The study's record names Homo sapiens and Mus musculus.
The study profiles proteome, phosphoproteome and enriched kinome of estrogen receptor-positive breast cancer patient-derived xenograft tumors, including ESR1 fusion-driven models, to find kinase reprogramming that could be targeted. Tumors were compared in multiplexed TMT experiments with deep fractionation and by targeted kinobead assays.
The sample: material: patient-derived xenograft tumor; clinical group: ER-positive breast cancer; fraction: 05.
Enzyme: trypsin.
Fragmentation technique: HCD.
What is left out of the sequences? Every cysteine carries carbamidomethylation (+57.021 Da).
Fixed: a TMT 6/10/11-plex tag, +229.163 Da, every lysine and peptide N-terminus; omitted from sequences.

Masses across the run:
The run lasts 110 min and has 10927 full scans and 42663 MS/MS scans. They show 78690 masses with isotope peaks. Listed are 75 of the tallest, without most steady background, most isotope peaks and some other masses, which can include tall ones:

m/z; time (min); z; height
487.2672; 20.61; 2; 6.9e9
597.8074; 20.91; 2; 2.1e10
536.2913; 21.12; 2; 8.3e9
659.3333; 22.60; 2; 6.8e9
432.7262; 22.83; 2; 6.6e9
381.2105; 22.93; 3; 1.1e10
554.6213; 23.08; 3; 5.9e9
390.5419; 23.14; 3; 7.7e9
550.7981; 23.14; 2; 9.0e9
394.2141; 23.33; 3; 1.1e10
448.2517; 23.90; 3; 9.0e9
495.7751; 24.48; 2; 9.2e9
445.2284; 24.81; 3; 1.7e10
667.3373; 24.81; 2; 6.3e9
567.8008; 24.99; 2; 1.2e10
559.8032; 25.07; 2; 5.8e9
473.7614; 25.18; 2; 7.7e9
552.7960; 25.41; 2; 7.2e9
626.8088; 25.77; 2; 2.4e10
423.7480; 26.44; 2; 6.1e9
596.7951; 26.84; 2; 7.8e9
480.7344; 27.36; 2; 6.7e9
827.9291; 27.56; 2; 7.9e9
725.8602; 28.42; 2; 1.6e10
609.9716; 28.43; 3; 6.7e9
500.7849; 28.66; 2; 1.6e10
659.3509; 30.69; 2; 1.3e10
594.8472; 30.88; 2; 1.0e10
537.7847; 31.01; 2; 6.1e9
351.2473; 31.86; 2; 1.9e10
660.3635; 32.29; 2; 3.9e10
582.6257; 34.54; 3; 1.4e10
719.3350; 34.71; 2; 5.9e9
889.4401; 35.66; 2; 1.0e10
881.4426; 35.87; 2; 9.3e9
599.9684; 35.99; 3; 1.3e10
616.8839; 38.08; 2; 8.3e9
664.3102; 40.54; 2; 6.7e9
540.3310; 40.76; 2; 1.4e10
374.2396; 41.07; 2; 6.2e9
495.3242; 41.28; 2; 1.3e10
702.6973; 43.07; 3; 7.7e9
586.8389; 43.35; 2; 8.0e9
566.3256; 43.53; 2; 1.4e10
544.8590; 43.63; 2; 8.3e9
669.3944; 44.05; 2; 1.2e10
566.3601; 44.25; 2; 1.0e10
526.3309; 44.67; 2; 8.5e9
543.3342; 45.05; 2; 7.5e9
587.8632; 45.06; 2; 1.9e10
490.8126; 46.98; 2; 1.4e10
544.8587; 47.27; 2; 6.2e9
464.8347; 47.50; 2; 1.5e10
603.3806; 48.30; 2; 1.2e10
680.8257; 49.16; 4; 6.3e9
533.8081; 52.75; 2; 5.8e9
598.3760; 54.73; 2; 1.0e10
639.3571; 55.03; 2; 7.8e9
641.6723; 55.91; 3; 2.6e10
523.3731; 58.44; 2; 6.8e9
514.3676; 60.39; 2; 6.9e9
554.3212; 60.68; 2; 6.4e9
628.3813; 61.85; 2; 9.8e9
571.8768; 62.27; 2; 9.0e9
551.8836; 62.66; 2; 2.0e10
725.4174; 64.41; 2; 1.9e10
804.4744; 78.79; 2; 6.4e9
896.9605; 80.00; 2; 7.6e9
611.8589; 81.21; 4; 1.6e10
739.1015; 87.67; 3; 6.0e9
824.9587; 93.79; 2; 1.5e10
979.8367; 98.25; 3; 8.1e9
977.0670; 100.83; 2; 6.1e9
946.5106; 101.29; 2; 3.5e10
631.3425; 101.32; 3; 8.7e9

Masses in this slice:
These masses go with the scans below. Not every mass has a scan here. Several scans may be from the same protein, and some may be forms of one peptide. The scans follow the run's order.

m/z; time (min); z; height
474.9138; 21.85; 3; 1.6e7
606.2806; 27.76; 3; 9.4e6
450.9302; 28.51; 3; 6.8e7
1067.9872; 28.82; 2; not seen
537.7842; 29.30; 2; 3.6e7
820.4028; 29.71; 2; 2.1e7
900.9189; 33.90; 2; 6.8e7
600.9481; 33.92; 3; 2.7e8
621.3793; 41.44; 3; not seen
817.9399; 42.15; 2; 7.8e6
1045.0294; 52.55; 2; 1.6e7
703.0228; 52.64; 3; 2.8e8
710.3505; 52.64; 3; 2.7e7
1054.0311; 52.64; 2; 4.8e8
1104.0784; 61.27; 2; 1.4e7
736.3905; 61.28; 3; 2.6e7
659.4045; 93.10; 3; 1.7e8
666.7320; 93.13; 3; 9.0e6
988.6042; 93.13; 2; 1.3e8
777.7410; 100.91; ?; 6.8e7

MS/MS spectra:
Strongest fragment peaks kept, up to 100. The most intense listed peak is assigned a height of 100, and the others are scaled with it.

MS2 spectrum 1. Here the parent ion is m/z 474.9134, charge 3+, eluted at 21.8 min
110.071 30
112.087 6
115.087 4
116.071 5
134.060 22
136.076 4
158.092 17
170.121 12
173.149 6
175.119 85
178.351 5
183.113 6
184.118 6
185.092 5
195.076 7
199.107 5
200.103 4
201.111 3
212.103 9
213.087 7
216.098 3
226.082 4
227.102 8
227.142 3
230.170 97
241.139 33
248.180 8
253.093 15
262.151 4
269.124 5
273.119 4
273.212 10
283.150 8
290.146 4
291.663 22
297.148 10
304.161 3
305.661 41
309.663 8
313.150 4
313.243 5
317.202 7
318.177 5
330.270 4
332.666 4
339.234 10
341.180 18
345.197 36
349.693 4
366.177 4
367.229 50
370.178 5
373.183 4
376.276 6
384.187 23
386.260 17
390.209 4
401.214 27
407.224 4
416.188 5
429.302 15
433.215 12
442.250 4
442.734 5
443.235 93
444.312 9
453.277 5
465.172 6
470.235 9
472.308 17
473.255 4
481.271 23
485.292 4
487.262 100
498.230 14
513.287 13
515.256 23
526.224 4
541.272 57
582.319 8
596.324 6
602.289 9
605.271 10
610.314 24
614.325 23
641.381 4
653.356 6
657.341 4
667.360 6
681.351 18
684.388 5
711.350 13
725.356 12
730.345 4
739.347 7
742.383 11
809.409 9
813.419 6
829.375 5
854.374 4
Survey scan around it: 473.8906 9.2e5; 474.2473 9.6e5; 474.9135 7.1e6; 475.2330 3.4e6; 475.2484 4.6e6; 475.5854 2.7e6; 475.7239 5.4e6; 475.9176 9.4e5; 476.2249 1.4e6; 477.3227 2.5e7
Interpretation: HNEAQVNPER [confident]
Identified fragments:
- y1, 175.119
- y2, 304.161
- y3, 401.214
- y3++, 201.111
- y4, 515.256
- y5, 614.325
- y6, 742.383
- y7, 813.419
- b1, 367.229
- b1++, 184.118
- b2, 481.271
- b2++, 241.139
- b3, 610.314
- b3++, 305.661
- b4, 681.351
- b4++, 341.180
- b5, 809.409
- y1-NH3, 158.092
- y3-NH3, 384.187
- y4-NH3, 498.230
- y6-NH3, 725.356
- b3-NH3++, 297.148
- b4-NH3++, 332.666
- a1, 339.234
- a2, 453.277
- a3, 582.319
- a4, 653.356
- imm H, 110.071
- imm R-NH3, 112.087
- cleaved tag, 230.170

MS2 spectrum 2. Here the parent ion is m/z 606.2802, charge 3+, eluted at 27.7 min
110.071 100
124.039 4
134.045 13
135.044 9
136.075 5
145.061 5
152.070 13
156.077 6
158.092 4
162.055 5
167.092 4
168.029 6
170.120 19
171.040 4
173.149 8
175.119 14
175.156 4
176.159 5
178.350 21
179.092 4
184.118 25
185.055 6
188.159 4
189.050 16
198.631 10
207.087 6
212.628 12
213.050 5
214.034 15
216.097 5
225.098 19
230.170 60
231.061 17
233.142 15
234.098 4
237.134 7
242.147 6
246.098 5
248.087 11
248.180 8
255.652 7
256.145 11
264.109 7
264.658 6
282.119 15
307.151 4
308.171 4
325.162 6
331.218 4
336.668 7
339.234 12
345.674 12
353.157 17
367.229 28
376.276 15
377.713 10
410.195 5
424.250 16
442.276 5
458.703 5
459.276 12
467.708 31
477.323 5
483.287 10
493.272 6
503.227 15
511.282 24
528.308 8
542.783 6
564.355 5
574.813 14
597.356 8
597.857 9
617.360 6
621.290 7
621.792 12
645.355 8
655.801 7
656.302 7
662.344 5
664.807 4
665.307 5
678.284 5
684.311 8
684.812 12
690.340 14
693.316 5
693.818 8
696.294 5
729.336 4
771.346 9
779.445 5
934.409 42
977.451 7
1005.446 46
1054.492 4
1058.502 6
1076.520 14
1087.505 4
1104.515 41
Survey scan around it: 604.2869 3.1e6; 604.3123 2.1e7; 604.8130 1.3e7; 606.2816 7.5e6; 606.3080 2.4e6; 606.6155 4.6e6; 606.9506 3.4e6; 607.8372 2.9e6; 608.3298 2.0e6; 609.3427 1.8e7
Interpretation: unassigned

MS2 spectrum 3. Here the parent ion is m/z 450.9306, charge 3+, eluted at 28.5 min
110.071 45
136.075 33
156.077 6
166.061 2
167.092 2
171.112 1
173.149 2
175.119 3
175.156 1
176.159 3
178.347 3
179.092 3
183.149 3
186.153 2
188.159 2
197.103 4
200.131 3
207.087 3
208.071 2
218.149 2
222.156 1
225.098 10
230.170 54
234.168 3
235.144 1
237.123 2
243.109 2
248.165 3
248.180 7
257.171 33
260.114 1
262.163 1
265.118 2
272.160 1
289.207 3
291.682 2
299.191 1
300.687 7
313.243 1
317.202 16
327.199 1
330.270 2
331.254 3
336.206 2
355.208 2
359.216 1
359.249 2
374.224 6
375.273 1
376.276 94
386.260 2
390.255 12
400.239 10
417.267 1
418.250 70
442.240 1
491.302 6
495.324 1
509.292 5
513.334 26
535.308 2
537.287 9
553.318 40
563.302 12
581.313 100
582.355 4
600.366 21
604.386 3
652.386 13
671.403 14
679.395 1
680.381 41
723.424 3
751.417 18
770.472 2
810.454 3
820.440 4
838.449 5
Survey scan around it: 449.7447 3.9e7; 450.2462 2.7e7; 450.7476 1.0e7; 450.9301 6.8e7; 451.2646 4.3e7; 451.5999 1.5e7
Interpretation: STYVASHK [confident]
Identified fragments:
- y1, 376.276
- y2, 513.334
- y2++, 257.171
- y3, 600.366
- y3++, 300.687
- y4, 671.403
- y4++, 336.206
- y5, 770.472
- b1, 317.202
- b2, 418.250
- b3, 581.313
- b4, 680.381
- b5, 751.417
- b6, 838.449
- y1-NH3, 359.249
- y2-H2O, 495.324
- y3-H2O, 582.355
- y3-H2O++, 291.682
- y4-H2O++, 327.199
- b2-H2O, 400.239
- b3-H2O, 563.302
- b6-H2O, 820.440
- a1, 289.207
- a2, 390.255
- a3, 553.318
- a4, 652.386
- a5, 723.424
- a6, 810.454
- internal VA, 171.112
- internal SH-CO, 197.103
- internal SH-H2O, 207.087
- internal SH, 225.098
- internal TY-CO, 237.123
- internal TY, 265.118
- imm H, 110.071
- imm Y, 136.075
- cleaved tag, 230.170

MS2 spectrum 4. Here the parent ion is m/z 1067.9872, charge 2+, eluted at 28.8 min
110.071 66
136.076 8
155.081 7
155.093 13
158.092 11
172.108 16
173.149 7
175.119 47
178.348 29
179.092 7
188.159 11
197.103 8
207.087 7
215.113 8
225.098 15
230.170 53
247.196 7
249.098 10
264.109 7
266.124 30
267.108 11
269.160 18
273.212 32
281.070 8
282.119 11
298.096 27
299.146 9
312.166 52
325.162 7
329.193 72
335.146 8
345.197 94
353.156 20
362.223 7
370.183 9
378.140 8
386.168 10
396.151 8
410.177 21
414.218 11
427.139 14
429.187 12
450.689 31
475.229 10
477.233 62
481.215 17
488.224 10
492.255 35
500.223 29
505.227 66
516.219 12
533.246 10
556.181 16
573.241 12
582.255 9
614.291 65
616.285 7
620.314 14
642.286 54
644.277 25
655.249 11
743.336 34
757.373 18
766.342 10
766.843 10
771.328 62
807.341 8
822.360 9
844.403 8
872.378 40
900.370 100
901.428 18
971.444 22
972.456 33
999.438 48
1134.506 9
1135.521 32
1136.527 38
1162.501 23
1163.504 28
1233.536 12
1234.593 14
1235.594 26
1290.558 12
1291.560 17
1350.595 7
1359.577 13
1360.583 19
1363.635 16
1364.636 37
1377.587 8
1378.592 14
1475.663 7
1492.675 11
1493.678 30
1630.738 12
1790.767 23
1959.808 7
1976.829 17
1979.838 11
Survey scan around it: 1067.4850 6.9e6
Interpretation: DCHEEVYAGSHQYPGR selected as M+1 [confident]
Identified fragments:
- y1, 175.119
- y3, 329.193
- y4, 492.255
- y5, 620.314
- y6, 757.373
- y7, 844.403
- y8, 901.428
- y9, 972.456
- y10, 1135.521
- y11, 1234.593
- y12, 1363.635
- y13, 1492.675
- b1, 345.197
- b2, 505.227
- b3, 642.286
- b4, 771.328
- b5, 900.370
- b6, 999.438
- b7, 1162.501
- b8, 1233.536
- b9, 1290.558
- b10, 1377.587
- y1-NH3, 158.092
- y2-NH3, 215.113
- y3-NH3, 312.166
- y4-NH3, 475.229
- y13-NH3, 1475.663
- b10-H2O, 1359.577
- a2, 477.233
- a3, 614.291
- a4, 743.336
- a5, 872.378
- a6, 971.444
- a7, 1134.506
- internal PG, 155.081
- internal SH-CO, 197.103
- internal SH-H2O, 207.087
- internal SH, 225.098
- internal HE-H2O, 249.098
- internal GSH-H2O, 264.109
- internal HQ, 266.124
- internal HE, 267.108
- internal GSH, 282.119
- internal CH, 298.096
- internal SHQ-H2O, 335.146
- internal SHQ, 353.156
- internal HEE-H2O, 378.140
- internal HEE, 396.151
- internal GSHQ, 410.177
- internal CHE, 427.139
- internal HQY, 429.187
- internal SHQY, 516.219
- internal CHEE, 556.181
- imm H, 110.071
- imm Y, 136.076
- cleaved tag, 230.170
- y10 13C, 1136.527
- b7 13C, 1163.504
- y11 13C, 1235.594
- b9 13C, 1291.560
- b10-H2O 13C, 1360.583
- y12 13C, 1364.636
- b10 13C, 1378.592
- y13 13C, 1493.678

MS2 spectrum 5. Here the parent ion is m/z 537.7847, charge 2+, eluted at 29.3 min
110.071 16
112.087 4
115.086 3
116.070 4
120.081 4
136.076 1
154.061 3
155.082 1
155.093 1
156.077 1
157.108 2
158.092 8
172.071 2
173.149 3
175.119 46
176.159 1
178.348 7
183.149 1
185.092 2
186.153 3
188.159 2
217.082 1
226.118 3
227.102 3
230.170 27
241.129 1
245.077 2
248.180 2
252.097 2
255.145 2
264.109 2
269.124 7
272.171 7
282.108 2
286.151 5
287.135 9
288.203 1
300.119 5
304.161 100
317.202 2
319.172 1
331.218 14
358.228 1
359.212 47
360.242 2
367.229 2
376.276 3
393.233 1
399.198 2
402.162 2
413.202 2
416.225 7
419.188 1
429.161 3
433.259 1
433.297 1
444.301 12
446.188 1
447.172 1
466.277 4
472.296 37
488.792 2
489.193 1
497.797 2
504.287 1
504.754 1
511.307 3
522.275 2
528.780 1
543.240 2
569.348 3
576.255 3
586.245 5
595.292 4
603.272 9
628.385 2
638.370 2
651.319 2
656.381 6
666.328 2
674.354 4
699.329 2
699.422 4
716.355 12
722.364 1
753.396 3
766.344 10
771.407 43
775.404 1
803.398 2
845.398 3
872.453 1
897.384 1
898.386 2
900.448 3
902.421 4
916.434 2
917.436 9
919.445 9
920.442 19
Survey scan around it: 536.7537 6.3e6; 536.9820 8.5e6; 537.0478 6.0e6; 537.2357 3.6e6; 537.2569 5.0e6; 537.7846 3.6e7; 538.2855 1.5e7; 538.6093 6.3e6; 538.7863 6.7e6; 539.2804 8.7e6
Interpretation: ELPSDER [confident]
Identified fragments:
- y1, 175.119
- y2, 304.161
- y3, 419.188
- y5, 603.272
- y6, 716.355
- b1, 359.212
- b2, 472.296
- b3, 569.348
- b4, 656.381
- b5, 771.407
- b6, 900.448
- y1-H2O, 157.108
- y1-NH3, 158.092
- y2-H2O, 286.151
- y2-NH3, 287.135
- y3-NH3, 402.162
- y4-NH3, 489.193
- y5-NH3, 586.245
- y6-NH3, 699.329
- b4-H2O, 638.370
- b5-H2O, 753.396
- a1, 331.218
- a2, 444.301
- a4, 628.385
- a6, 872.453
- precursor-H2O++, 528.780
- internal PS, 185.092
- internal DE-CO, 217.082
- internal DE, 245.077
- internal PSD-H2O, 282.108
- internal PSD, 300.119
- internal LPSD, 413.202
- internal PSDE, 429.161
- imm R-NH3, 112.087
- cleaved tag, 230.170
Probably co-isolated: YEEDMHCPGSR/3 at m/z 537.23, with y3 319.172, y4 416.225, b2 522.275, y5 576.255, b3 651.319, b4 766.344, b5 897.384

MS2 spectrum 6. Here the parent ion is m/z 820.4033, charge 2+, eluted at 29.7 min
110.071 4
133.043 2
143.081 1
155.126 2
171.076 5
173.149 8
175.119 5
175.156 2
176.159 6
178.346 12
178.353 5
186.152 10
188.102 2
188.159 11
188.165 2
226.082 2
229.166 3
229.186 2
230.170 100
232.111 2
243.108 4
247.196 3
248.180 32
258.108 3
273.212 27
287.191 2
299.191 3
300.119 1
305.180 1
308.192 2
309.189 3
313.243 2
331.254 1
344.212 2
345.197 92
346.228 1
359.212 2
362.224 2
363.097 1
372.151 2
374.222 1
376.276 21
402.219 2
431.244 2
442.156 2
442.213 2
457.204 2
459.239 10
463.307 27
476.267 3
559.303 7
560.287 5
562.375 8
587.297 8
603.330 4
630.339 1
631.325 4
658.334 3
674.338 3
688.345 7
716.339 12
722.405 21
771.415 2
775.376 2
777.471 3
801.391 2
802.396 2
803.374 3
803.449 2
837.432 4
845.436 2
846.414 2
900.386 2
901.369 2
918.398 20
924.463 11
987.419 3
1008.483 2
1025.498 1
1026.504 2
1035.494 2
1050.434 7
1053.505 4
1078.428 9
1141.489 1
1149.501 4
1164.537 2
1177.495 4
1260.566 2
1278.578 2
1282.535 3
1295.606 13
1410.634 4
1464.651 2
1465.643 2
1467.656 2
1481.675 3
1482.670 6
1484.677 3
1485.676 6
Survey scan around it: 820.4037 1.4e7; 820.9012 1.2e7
Interpretation: N[Deamidated]NQESDCVSK [confident]
Identified fragments:
- y1, 376.276
- y2, 463.307
- y3, 562.375
- y4, 722.405
- y5, 837.432
- y6, 924.463
- y7, 1053.505
- y9, 1295.606
- b1, 345.197
- b2, 459.239
- b3, 587.297
- b4, 716.339
- b5, 803.374
- b6, 918.398
- b7, 1078.428
- b8, 1177.495
- y7-H2O, 1035.494
- y8-NH3, 1164.537
- y9-NH3, 1278.578
- b2-NH3, 442.213
- b6-H2O, 900.386
- b6-NH3, 901.369
- a2, 431.244
- a3, 559.303
- a4, 688.345
- a5, 775.376
- a7, 1050.434
- a8, 1149.501
- internal NQ, 243.108
- internal QE, 258.108
- internal SDC, 363.097
- internal NQE, 372.151
- imm C(cam), 133.043
- cleaved tag, 230.170

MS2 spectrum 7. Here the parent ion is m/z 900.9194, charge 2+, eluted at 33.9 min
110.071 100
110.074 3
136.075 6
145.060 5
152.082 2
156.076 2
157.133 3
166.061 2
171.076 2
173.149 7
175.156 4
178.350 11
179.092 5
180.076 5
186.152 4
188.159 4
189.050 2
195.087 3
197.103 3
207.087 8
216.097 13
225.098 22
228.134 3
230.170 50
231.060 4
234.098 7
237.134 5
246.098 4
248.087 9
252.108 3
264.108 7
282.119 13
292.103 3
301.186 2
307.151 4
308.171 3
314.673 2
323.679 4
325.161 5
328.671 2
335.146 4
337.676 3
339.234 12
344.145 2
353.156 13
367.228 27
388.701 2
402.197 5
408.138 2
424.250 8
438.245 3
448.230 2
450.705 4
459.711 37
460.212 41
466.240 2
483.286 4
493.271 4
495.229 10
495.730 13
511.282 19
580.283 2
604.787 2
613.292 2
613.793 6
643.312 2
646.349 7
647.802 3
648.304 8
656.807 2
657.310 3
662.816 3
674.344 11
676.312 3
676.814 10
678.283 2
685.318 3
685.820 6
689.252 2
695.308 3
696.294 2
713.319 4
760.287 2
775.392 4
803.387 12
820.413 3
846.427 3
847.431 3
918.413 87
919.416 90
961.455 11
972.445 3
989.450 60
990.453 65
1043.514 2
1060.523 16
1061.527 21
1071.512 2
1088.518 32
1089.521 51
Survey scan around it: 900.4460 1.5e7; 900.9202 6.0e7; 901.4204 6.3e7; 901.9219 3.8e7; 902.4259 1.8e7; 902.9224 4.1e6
Interpretation: HGSYEDAVHSGALND [confident]
Identified fragments:
- y2, 248.087
- y7, 713.319
- b1, 367.228
- b2, 424.250
- b3, 511.282
- b4, 674.344
- b5, 803.387
- b6, 918.413
- b7, 989.450
- b7++, 495.229
- b8, 1088.518
- b9++, 613.292
- b10++, 656.807
- b11++, 685.318
- y2-NH3, 231.060
- y3-NH3, 344.145
- y7-H2O, 695.308
- y7-NH3, 696.294
- b3-H2O, 493.271
- b10-H2O++, 647.802
- b11-H2O++, 676.312
- a1, 339.234
- a3, 483.286
- a4, 646.349
- a5, 775.392
- a7, 961.455
- a8, 1060.523
- internal SGA, 216.097
- internal HSG-H2O, 264.108
- internal HSG, 282.119
- internal AVH, 308.171
- internal HSGA, 353.156
- internal YED, 408.138
- imm H, 110.071
- imm Y, 136.075
- cleaved tag, 230.170
- b7++ 13C, 495.730
- b10++ 13C, 657.310
- b6 13C, 919.416
- b7 13C, 990.453
- a8 13C, 1061.527

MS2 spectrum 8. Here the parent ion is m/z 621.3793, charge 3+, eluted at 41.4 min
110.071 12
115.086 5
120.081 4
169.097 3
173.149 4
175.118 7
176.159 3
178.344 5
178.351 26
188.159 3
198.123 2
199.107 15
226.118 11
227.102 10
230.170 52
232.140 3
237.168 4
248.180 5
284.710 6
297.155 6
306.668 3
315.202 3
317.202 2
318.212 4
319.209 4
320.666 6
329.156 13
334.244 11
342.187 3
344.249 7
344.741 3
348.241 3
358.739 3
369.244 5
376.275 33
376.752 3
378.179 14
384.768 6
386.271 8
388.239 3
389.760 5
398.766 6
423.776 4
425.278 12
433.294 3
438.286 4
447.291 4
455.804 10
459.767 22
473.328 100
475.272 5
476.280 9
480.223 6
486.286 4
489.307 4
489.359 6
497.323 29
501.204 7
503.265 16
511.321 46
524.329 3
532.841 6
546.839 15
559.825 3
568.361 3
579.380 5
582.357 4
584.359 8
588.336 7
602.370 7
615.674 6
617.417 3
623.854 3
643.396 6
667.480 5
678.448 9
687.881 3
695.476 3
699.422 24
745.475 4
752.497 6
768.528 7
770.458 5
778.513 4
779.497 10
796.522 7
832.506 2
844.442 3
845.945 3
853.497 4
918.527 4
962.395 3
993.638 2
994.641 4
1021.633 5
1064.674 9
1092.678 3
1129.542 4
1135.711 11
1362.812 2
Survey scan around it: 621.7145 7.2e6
Interpretation: RPLVTPQAAPEPK [confident]
Identified fragments:
- y1, 376.275
- y2, 473.328
- y2++, 237.168
- y3, 602.370
- y4, 699.422
- y5, 770.458
- b1, 386.271
- b4, 695.476
- b4++, 348.241
- b5, 796.522
- b5++, 398.766
- b6++, 447.291
- b7, 1021.633
- b7++, 511.321
- b8, 1092.678
- b8++, 546.839
- b9++, 582.357
- y3-H2O, 584.359
- y7-H2O++, 476.280
- b3-NH3, 579.380
- b4-NH3, 678.448
- b5-H2O, 778.513
- b5-NH3, 779.497
- b5-H2O++, 389.760
- b6-H2O++, 438.286
- a4, 667.480
- a5, 768.528
- a7, 993.638
- a8, 1064.674
- internal PQA, 297.155
- cleaved tag, 230.170

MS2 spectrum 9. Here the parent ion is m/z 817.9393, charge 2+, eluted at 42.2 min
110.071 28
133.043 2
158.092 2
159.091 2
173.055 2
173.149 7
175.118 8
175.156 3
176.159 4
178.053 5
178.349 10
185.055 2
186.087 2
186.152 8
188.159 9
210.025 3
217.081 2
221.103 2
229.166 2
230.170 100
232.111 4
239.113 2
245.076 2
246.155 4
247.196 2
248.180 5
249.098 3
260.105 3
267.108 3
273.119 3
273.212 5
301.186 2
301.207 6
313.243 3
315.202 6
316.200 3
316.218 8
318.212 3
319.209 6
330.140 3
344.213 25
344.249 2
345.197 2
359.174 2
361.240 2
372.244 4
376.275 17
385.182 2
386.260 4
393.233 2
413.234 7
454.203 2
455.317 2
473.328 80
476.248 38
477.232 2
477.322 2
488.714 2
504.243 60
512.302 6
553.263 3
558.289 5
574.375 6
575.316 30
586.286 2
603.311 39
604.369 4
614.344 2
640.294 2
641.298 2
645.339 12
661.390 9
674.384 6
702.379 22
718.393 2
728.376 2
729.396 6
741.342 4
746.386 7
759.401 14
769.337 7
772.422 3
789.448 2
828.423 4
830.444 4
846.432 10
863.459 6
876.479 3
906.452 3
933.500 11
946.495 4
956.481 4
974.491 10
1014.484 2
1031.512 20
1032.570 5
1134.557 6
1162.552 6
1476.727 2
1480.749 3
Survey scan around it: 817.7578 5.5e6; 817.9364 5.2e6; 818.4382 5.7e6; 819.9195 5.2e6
Interpretation: NCVVGSQGMPK [confident]
Identified fragments:
- y1, 376.275
- y2, 473.328
- y3, 604.369
- y4, 661.390
- y5, 789.448
- y6, 876.479
- y7, 933.500
- y8, 1032.570
- b1, 344.213
- b2, 504.243
- b3, 603.311
- b4, 702.379
- b5, 759.401
- b6, 846.432
- b7, 974.491
- b8, 1031.512
- b9, 1162.552
- y2-H2O, 455.317
- y5-NH3, 772.422
- b3-NH3, 586.286
- b6-H2O, 828.423
- b7-H2O, 956.481
- b8-NH3, 1014.484
- a1, 316.218
- a2, 476.248
- a3, 575.316
- a4, 674.384
- a7, 946.495
- a9, 1134.557
- internal QG-CO, 158.092
- internal QG, 186.087
- internal CV-CO, 232.111
- internal CV, 260.105
- internal GSQ, 273.119
- internal GSQG, 330.140
- internal CVV, 359.174
- imm C(cam), 133.043
- cleaved tag, 230.170

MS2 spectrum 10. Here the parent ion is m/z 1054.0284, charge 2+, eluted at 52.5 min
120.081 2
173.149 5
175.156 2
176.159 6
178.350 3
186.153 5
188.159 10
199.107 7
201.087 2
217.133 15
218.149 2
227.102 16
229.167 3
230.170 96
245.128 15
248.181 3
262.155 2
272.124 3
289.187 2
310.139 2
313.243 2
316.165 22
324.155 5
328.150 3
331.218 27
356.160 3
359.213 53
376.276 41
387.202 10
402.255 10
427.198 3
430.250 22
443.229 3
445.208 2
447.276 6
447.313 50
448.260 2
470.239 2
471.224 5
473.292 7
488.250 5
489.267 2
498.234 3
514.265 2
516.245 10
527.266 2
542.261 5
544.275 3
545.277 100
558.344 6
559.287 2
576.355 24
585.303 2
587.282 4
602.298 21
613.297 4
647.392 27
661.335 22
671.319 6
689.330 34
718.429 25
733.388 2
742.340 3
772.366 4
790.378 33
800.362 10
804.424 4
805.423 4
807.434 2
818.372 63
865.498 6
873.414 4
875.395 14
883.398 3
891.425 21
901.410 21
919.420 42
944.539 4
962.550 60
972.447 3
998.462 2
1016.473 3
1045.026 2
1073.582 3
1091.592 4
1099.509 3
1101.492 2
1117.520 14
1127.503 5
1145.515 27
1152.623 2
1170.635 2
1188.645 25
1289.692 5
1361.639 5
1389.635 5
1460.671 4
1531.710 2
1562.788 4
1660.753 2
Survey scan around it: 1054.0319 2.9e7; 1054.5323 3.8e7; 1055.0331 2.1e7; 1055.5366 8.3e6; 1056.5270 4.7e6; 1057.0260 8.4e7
Interpretation: EADGSETPEPFAAEAK [confident]
Identified fragments:
- y1, 376.276
- y2, 447.313
- y3, 576.355
- y4, 647.392
- y5, 718.429
- y6, 865.498
- y7, 962.550
- y8, 1091.592
- y9, 1188.645
- y10, 1289.692
- y13, 1562.788
- b1, 359.213
- b2, 430.250
- b3, 545.277
- b4, 602.298
- b5, 689.330
- b6, 818.372
- b7, 919.420
- b8, 1016.473
- b9, 1145.515
- b11, 1389.635
- b12, 1460.671
- b13, 1531.710
- b14, 1660.753
- y3-H2O, 558.344
- y7-H2O, 944.539
- y8-H2O, 1073.582
- y9-H2O, 1170.635
- b3-H2O, 527.266
- b5-H2O, 671.319
- b6-H2O, 800.362
- b7-H2O, 901.410
- b8-H2O, 998.462
- b9-H2O, 1127.503
- a1, 331.218
- a2, 402.255
- a5, 661.335
- a6, 790.378
- a7, 891.425
- a9, 1117.520
- a11, 1361.639
- precursor-H2O++, 1045.026
- internal TP, 199.107
- internal AE, 201.087
- internal PF-CO, 217.133
- internal PE, 227.102
- internal PF, 245.128
- internal AAE, 272.124
- internal ETP-H2O, 310.139
- internal PFA, 316.165
- internal PEP, 324.155
- internal ETP, 328.150
- internal PFAA, 387.202
- internal EPFA, 445.208
- internal PEPF, 471.224
- internal PFAAE, 516.245
- internal PEPFA, 542.261
- internal PFAAEA, 587.282
- internal PEPFAA, 613.297
- imm F, 120.081
- cleaved tag, 230.170

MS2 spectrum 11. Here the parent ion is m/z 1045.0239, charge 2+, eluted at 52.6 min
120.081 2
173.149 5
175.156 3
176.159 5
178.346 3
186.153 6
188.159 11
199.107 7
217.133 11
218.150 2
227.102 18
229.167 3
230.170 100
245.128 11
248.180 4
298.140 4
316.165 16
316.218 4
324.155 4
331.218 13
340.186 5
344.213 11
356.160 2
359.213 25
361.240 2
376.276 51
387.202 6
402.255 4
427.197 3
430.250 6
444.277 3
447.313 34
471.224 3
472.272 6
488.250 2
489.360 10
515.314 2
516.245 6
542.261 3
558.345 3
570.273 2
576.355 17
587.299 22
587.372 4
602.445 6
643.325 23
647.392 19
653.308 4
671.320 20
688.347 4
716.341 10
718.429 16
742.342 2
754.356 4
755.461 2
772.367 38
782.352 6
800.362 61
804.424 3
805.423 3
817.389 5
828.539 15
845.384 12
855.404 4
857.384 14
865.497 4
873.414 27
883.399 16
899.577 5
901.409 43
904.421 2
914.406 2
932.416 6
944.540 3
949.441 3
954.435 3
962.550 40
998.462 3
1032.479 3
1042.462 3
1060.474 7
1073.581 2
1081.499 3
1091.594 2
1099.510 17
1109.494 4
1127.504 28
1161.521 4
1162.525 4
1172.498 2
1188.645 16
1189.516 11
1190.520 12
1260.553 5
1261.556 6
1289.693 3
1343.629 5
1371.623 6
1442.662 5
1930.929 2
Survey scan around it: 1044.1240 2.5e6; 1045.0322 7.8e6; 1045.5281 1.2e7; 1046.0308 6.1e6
Against scan 10, this peptide measures about 18.01 Da lighter. The peaks in common include scan 10's y3, y4, y5, y6, y7, y8, y9 and y10. Moved by the same mass: that scan's b5 to 671.320, b6 to 800.362, b7 to 901.409, b8 to 998.462, b9 to 1127.504.
Interpretation: EAD[Dehydrated]GSETPEPFAAEAK [likely]; or EADGS[Dehydrated]ETPEPFAAEAK [unlikely]
Same sequence; the site is what is uncertain.
Identified fragments under the best match:
- y1, 376.276
- y2, 447.313
- y3, 576.355
- y4, 647.392
- y5, 718.429
- y6, 865.497
- y7, 962.550
- y8, 1091.594
- y9, 1188.645
- y10, 1289.693
- b1, 359.213
- b2, 430.250
- b5, 671.320
- b6, 800.362
- b7, 901.409
- b8, 998.462
- b9, 1127.504
- b11, 1371.623
- b12, 1442.662
- y3-H2O, 558.345
- y7-H2O, 944.540
- y8-H2O, 1073.581
- b5-H2O, 653.308
- b6-H2O, 782.352
- b7-H2O, 883.399
- b9-H2O, 1109.494
- a1, 331.218
- a2, 402.255
- a5, 643.325
- a6, 772.367
- a7, 873.414
- a9, 1099.510
- a11, 1343.629
- internal TP, 199.107
- internal PF-CO, 217.133
- internal PE, 227.102
- internal PF, 245.128
- internal PFA, 316.165
- internal PEP, 324.155
- internal PFAA, 387.202
- internal PEPF, 471.224
- internal PFAAE, 516.245
- internal PEPFA, 542.261
- imm F, 120.081
- cleaved tag, 230.170

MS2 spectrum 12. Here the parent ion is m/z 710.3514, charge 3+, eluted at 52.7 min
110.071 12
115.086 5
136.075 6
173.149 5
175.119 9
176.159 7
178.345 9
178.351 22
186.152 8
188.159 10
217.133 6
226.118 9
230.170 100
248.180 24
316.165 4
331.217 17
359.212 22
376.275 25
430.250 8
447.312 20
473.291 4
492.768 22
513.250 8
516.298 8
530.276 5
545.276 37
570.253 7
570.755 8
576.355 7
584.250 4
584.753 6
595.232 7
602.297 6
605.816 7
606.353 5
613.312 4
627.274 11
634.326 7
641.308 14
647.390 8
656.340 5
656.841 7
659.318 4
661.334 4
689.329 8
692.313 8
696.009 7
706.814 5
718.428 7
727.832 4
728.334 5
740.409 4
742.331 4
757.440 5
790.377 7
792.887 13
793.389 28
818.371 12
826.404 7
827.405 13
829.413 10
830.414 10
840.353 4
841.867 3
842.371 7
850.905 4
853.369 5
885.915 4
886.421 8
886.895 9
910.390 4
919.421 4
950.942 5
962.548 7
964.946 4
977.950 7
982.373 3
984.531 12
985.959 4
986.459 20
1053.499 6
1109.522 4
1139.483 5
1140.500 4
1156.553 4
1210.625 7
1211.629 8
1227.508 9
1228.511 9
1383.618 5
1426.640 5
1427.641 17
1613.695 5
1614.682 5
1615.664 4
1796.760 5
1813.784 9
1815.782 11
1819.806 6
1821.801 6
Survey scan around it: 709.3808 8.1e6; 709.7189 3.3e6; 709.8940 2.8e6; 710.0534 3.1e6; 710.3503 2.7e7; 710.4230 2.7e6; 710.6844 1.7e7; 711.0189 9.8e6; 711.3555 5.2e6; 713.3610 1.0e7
Compared with scan 10, this peptide measures about 21.99 Da heavier. Shared peaks include that scan's b6, b7, y1, y2, y3, y4, y5 and y7. Shifted by that mass: that scan's y9 to 1210.625.
Interpretation: EADGSETPEPFAAEAK with a sodium ion in place of a proton (+21.982 Da) (unlocalised) [probable]
Identified fragments:
- y1, 376.275
- y2, 447.312
- y3, 576.355
- y4, 647.390
- y5, 718.428
- y7, 962.548
- y9, 1210.625
- y9++, 605.816
- y10++, 656.340
- y13++, 792.887
- y15++, 885.915
- b1, 359.212
- b2, 430.250
- b3, 545.276
- b4, 602.297
- b5, 689.329
- b6, 818.371
- b7, 919.421
- a1, 331.217
- a5, 661.334
- a6, 790.377
- internal PFA, 316.165
- cleaved tag, 230.170
- y10++ 13C, 656.841
- y9 13C, 1211.629

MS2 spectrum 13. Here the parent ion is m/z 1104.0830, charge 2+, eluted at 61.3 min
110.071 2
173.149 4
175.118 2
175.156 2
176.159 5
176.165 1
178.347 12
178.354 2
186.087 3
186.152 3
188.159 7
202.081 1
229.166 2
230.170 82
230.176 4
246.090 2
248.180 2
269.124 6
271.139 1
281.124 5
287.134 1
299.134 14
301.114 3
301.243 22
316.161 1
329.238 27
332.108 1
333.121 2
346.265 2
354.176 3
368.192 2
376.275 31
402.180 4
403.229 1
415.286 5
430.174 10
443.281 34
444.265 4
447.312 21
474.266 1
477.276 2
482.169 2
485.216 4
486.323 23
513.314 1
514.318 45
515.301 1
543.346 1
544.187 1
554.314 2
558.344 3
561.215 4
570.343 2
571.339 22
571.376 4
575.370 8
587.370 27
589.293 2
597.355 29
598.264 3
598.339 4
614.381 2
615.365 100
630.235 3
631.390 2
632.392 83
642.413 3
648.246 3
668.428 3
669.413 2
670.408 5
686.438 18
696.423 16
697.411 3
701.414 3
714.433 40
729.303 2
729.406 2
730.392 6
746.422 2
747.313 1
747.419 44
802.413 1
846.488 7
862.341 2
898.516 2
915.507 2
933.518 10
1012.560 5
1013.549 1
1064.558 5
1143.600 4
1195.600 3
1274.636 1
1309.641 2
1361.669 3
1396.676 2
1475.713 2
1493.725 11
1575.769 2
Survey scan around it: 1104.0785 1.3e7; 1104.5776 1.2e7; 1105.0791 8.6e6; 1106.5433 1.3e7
Interpretation: VNATVPSNMMSVN[Deamidated]GQAK [confident]
Identified fragments:
- y1, 376.275
- y2, 447.312
- y3, 575.370
- y4, 632.392
- y5, 747.419
- y6, 846.488
- y7, 933.518
- y8, 1064.558
- y9, 1195.600
- y10, 1309.641
- y11, 1396.676
- y12, 1493.725
- b1, 329.238
- b2, 443.281
- b3, 514.318
- b4, 615.365
- b5, 714.433
- b7, 898.516
- b8, 1012.560
- b9, 1143.600
- b10, 1274.636
- b11, 1361.669
- b13, 1575.769
- y3-NH3, 558.344
- y4-H2O, 614.381
- y5-NH3, 730.392
- y7-H2O, 915.507
- y9-H2O++, 589.293
- y12-H2O, 1475.713
- b4-H2O, 597.355
- b4-NH3, 598.339
- b5-H2O, 696.423
- b5-NH3, 697.411
- a1, 301.243
- a2, 415.286
- a3, 486.323
- a4, 587.370
- a5, 686.438
- internal NA, 186.087
- internal SN, 202.081
- internal NM, 246.090
- internal NAT-H2O, 269.124
- internal PSN-H2O, 281.124
- internal NAT, 287.134
- internal PSN, 299.134
- internal N[Deamidated]GQ, 301.114
- internal SNM, 333.121
- internal PSNM, 430.174
- internal PSNMM, 561.215
- internal PSNMMS, 648.246
- cleaved tag, 230.170

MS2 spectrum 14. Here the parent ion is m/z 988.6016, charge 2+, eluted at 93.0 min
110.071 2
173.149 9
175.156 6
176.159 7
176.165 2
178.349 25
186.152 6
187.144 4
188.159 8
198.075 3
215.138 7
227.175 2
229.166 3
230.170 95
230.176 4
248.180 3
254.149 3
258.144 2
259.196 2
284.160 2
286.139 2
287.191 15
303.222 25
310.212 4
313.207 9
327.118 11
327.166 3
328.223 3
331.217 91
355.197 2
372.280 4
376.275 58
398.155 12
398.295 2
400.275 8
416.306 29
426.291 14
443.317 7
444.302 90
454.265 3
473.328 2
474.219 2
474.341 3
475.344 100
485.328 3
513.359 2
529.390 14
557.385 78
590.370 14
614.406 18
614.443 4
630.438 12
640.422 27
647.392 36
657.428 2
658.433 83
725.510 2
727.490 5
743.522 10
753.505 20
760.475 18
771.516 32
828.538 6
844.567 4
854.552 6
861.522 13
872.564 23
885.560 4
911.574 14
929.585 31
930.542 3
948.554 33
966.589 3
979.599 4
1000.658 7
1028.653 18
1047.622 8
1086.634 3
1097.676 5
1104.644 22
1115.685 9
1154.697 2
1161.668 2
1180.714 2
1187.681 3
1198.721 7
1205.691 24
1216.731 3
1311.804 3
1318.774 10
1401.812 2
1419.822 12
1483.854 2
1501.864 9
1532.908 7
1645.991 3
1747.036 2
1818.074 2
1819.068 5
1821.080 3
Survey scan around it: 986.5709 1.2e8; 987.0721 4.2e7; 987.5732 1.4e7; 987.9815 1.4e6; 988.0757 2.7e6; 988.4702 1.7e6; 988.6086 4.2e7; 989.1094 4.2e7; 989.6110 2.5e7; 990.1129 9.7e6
Interpretation: TILTLTGVSTLGDVK [confident]
Identified fragments:
- y1, 376.275
- y2, 475.344
- y3, 590.370
- y4, 647.392
- y5, 760.475
- y6, 861.522
- y7, 948.554
- y8, 1047.622
- y9, 1104.644
- y10, 1205.691
- y11, 1318.774
- y12, 1419.822
- y13, 1532.908
- y14, 1645.991
- b1, 331.217
- b2, 444.302
- b3, 557.385
- b4, 658.433
- b5, 771.516
- b6, 872.564
- b7, 929.585
- b8, 1028.653
- b9, 1115.685
- b10, 1216.731
- b13, 1501.864
- y7-H2O, 930.542
- y9-H2O, 1086.634
- y10-H2O, 1187.681
- y12-H2O, 1401.812
- b2-H2O, 426.291
- b4-H2O, 640.422
- b5-H2O, 753.505
- b6-H2O, 854.552
- b7-H2O, 911.574
- b9-H2O, 1097.676
- b10-H2O, 1198.721
- b11-H2O, 1311.804
- b13-H2O, 1483.854
- a1, 303.222
- a2, 416.306
- a3, 529.390
- a4, 630.438
- a5, 743.522
- a6, 844.567
- a8, 1000.658
- precursor-H2O++, 979.599
- internal LT-CO, 187.144
- internal LT, 215.138
- internal IL, 227.175
- internal TGV, 258.144
- internal LGD, 286.139
- internal ILT-H2O, 310.212
- internal ILT, 328.223
- cleaved tag, 230.170

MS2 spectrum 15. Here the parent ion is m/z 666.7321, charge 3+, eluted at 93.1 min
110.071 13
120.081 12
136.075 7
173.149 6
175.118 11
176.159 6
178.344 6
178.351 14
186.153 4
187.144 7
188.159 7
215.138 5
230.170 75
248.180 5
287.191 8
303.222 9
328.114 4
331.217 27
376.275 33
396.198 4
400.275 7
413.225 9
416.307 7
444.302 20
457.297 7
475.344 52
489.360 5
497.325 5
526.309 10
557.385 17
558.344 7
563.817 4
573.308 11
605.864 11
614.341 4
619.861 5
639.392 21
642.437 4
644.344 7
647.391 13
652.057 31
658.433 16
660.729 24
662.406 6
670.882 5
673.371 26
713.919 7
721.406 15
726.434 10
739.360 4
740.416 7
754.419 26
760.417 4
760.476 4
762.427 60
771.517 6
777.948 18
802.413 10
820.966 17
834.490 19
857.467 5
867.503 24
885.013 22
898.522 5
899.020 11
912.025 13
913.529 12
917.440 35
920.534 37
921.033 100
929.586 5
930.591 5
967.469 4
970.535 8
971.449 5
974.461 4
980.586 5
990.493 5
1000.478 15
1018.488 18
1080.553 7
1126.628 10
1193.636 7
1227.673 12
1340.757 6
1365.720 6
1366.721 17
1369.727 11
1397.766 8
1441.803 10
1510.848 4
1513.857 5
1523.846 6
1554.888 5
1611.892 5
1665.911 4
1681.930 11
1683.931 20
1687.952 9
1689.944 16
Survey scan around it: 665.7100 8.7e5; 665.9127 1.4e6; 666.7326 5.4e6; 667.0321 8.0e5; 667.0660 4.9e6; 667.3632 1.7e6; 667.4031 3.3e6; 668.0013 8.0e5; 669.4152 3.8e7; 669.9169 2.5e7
Interpretation: no reliable match

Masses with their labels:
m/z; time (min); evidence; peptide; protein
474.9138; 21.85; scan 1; HNEAQVNPER; TCP1
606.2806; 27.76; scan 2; unknown; -
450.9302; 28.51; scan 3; STYVASHK; ACBD3
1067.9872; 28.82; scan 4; DCHEEVYAGSHQYPGR selected as M+1; ACBD3
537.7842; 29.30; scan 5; ELPSDER; NRCAM
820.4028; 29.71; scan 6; N[Deamidated]NQESDCVSK; PGP
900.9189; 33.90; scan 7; HGSYEDAVHSGALND; TCP1
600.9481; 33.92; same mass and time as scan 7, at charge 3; HGSYEDAVHSGALND; TCP1
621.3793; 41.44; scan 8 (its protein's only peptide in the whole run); RPLVTPQAAPEPK; ZHX2 (rests on one peptide)
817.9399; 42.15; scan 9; NCVVGSQGMPK; TCP1
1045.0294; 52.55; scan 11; EAD[Dehydrated]GSETPEPFAAEAK (site uncertain); SND1
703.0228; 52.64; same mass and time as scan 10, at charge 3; EADGSETPEPFAAEAK; SND1
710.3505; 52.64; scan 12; EADGSETPEPFAAEAK + a sodium ion in place of a proton (+21.982 Da) (site open); SND1
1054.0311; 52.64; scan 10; EADGSETPEPFAAEAK; SND1
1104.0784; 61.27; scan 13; VNATVPSNMMSVN[Deamidated]GQAK; ACBD3
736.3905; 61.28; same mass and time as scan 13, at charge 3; VNATVPSNMMSVN[Deamidated]GQAK; ACBD3
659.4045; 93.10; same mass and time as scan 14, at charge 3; TILTLTGVSTLGDVK; PGP
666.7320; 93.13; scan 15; unknown; -
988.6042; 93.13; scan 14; TILTLTGVSTLGDVK; PGP
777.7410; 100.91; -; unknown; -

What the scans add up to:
- Scans 1, 7 and 9: 3 peptides of T-complex protein 1 subunit alpha (TCP1, P17987). These scans cover residues 217-227, 471-480 and 542-556 of its 556 residues.
- Scans 3, 4 and 13: 3 peptides of Golgi resident protein GCP60 (ACBD3, Q9H3P7). These scans cover residues 173-180, 323-339 and 486-501 of its 528 residues.
- Scans 6 and 14: 2 peptides of Glycerol-3-phosphate phosphatase (PGP, A6NDG6). These scans cover residues 276-300 of its 321 residues.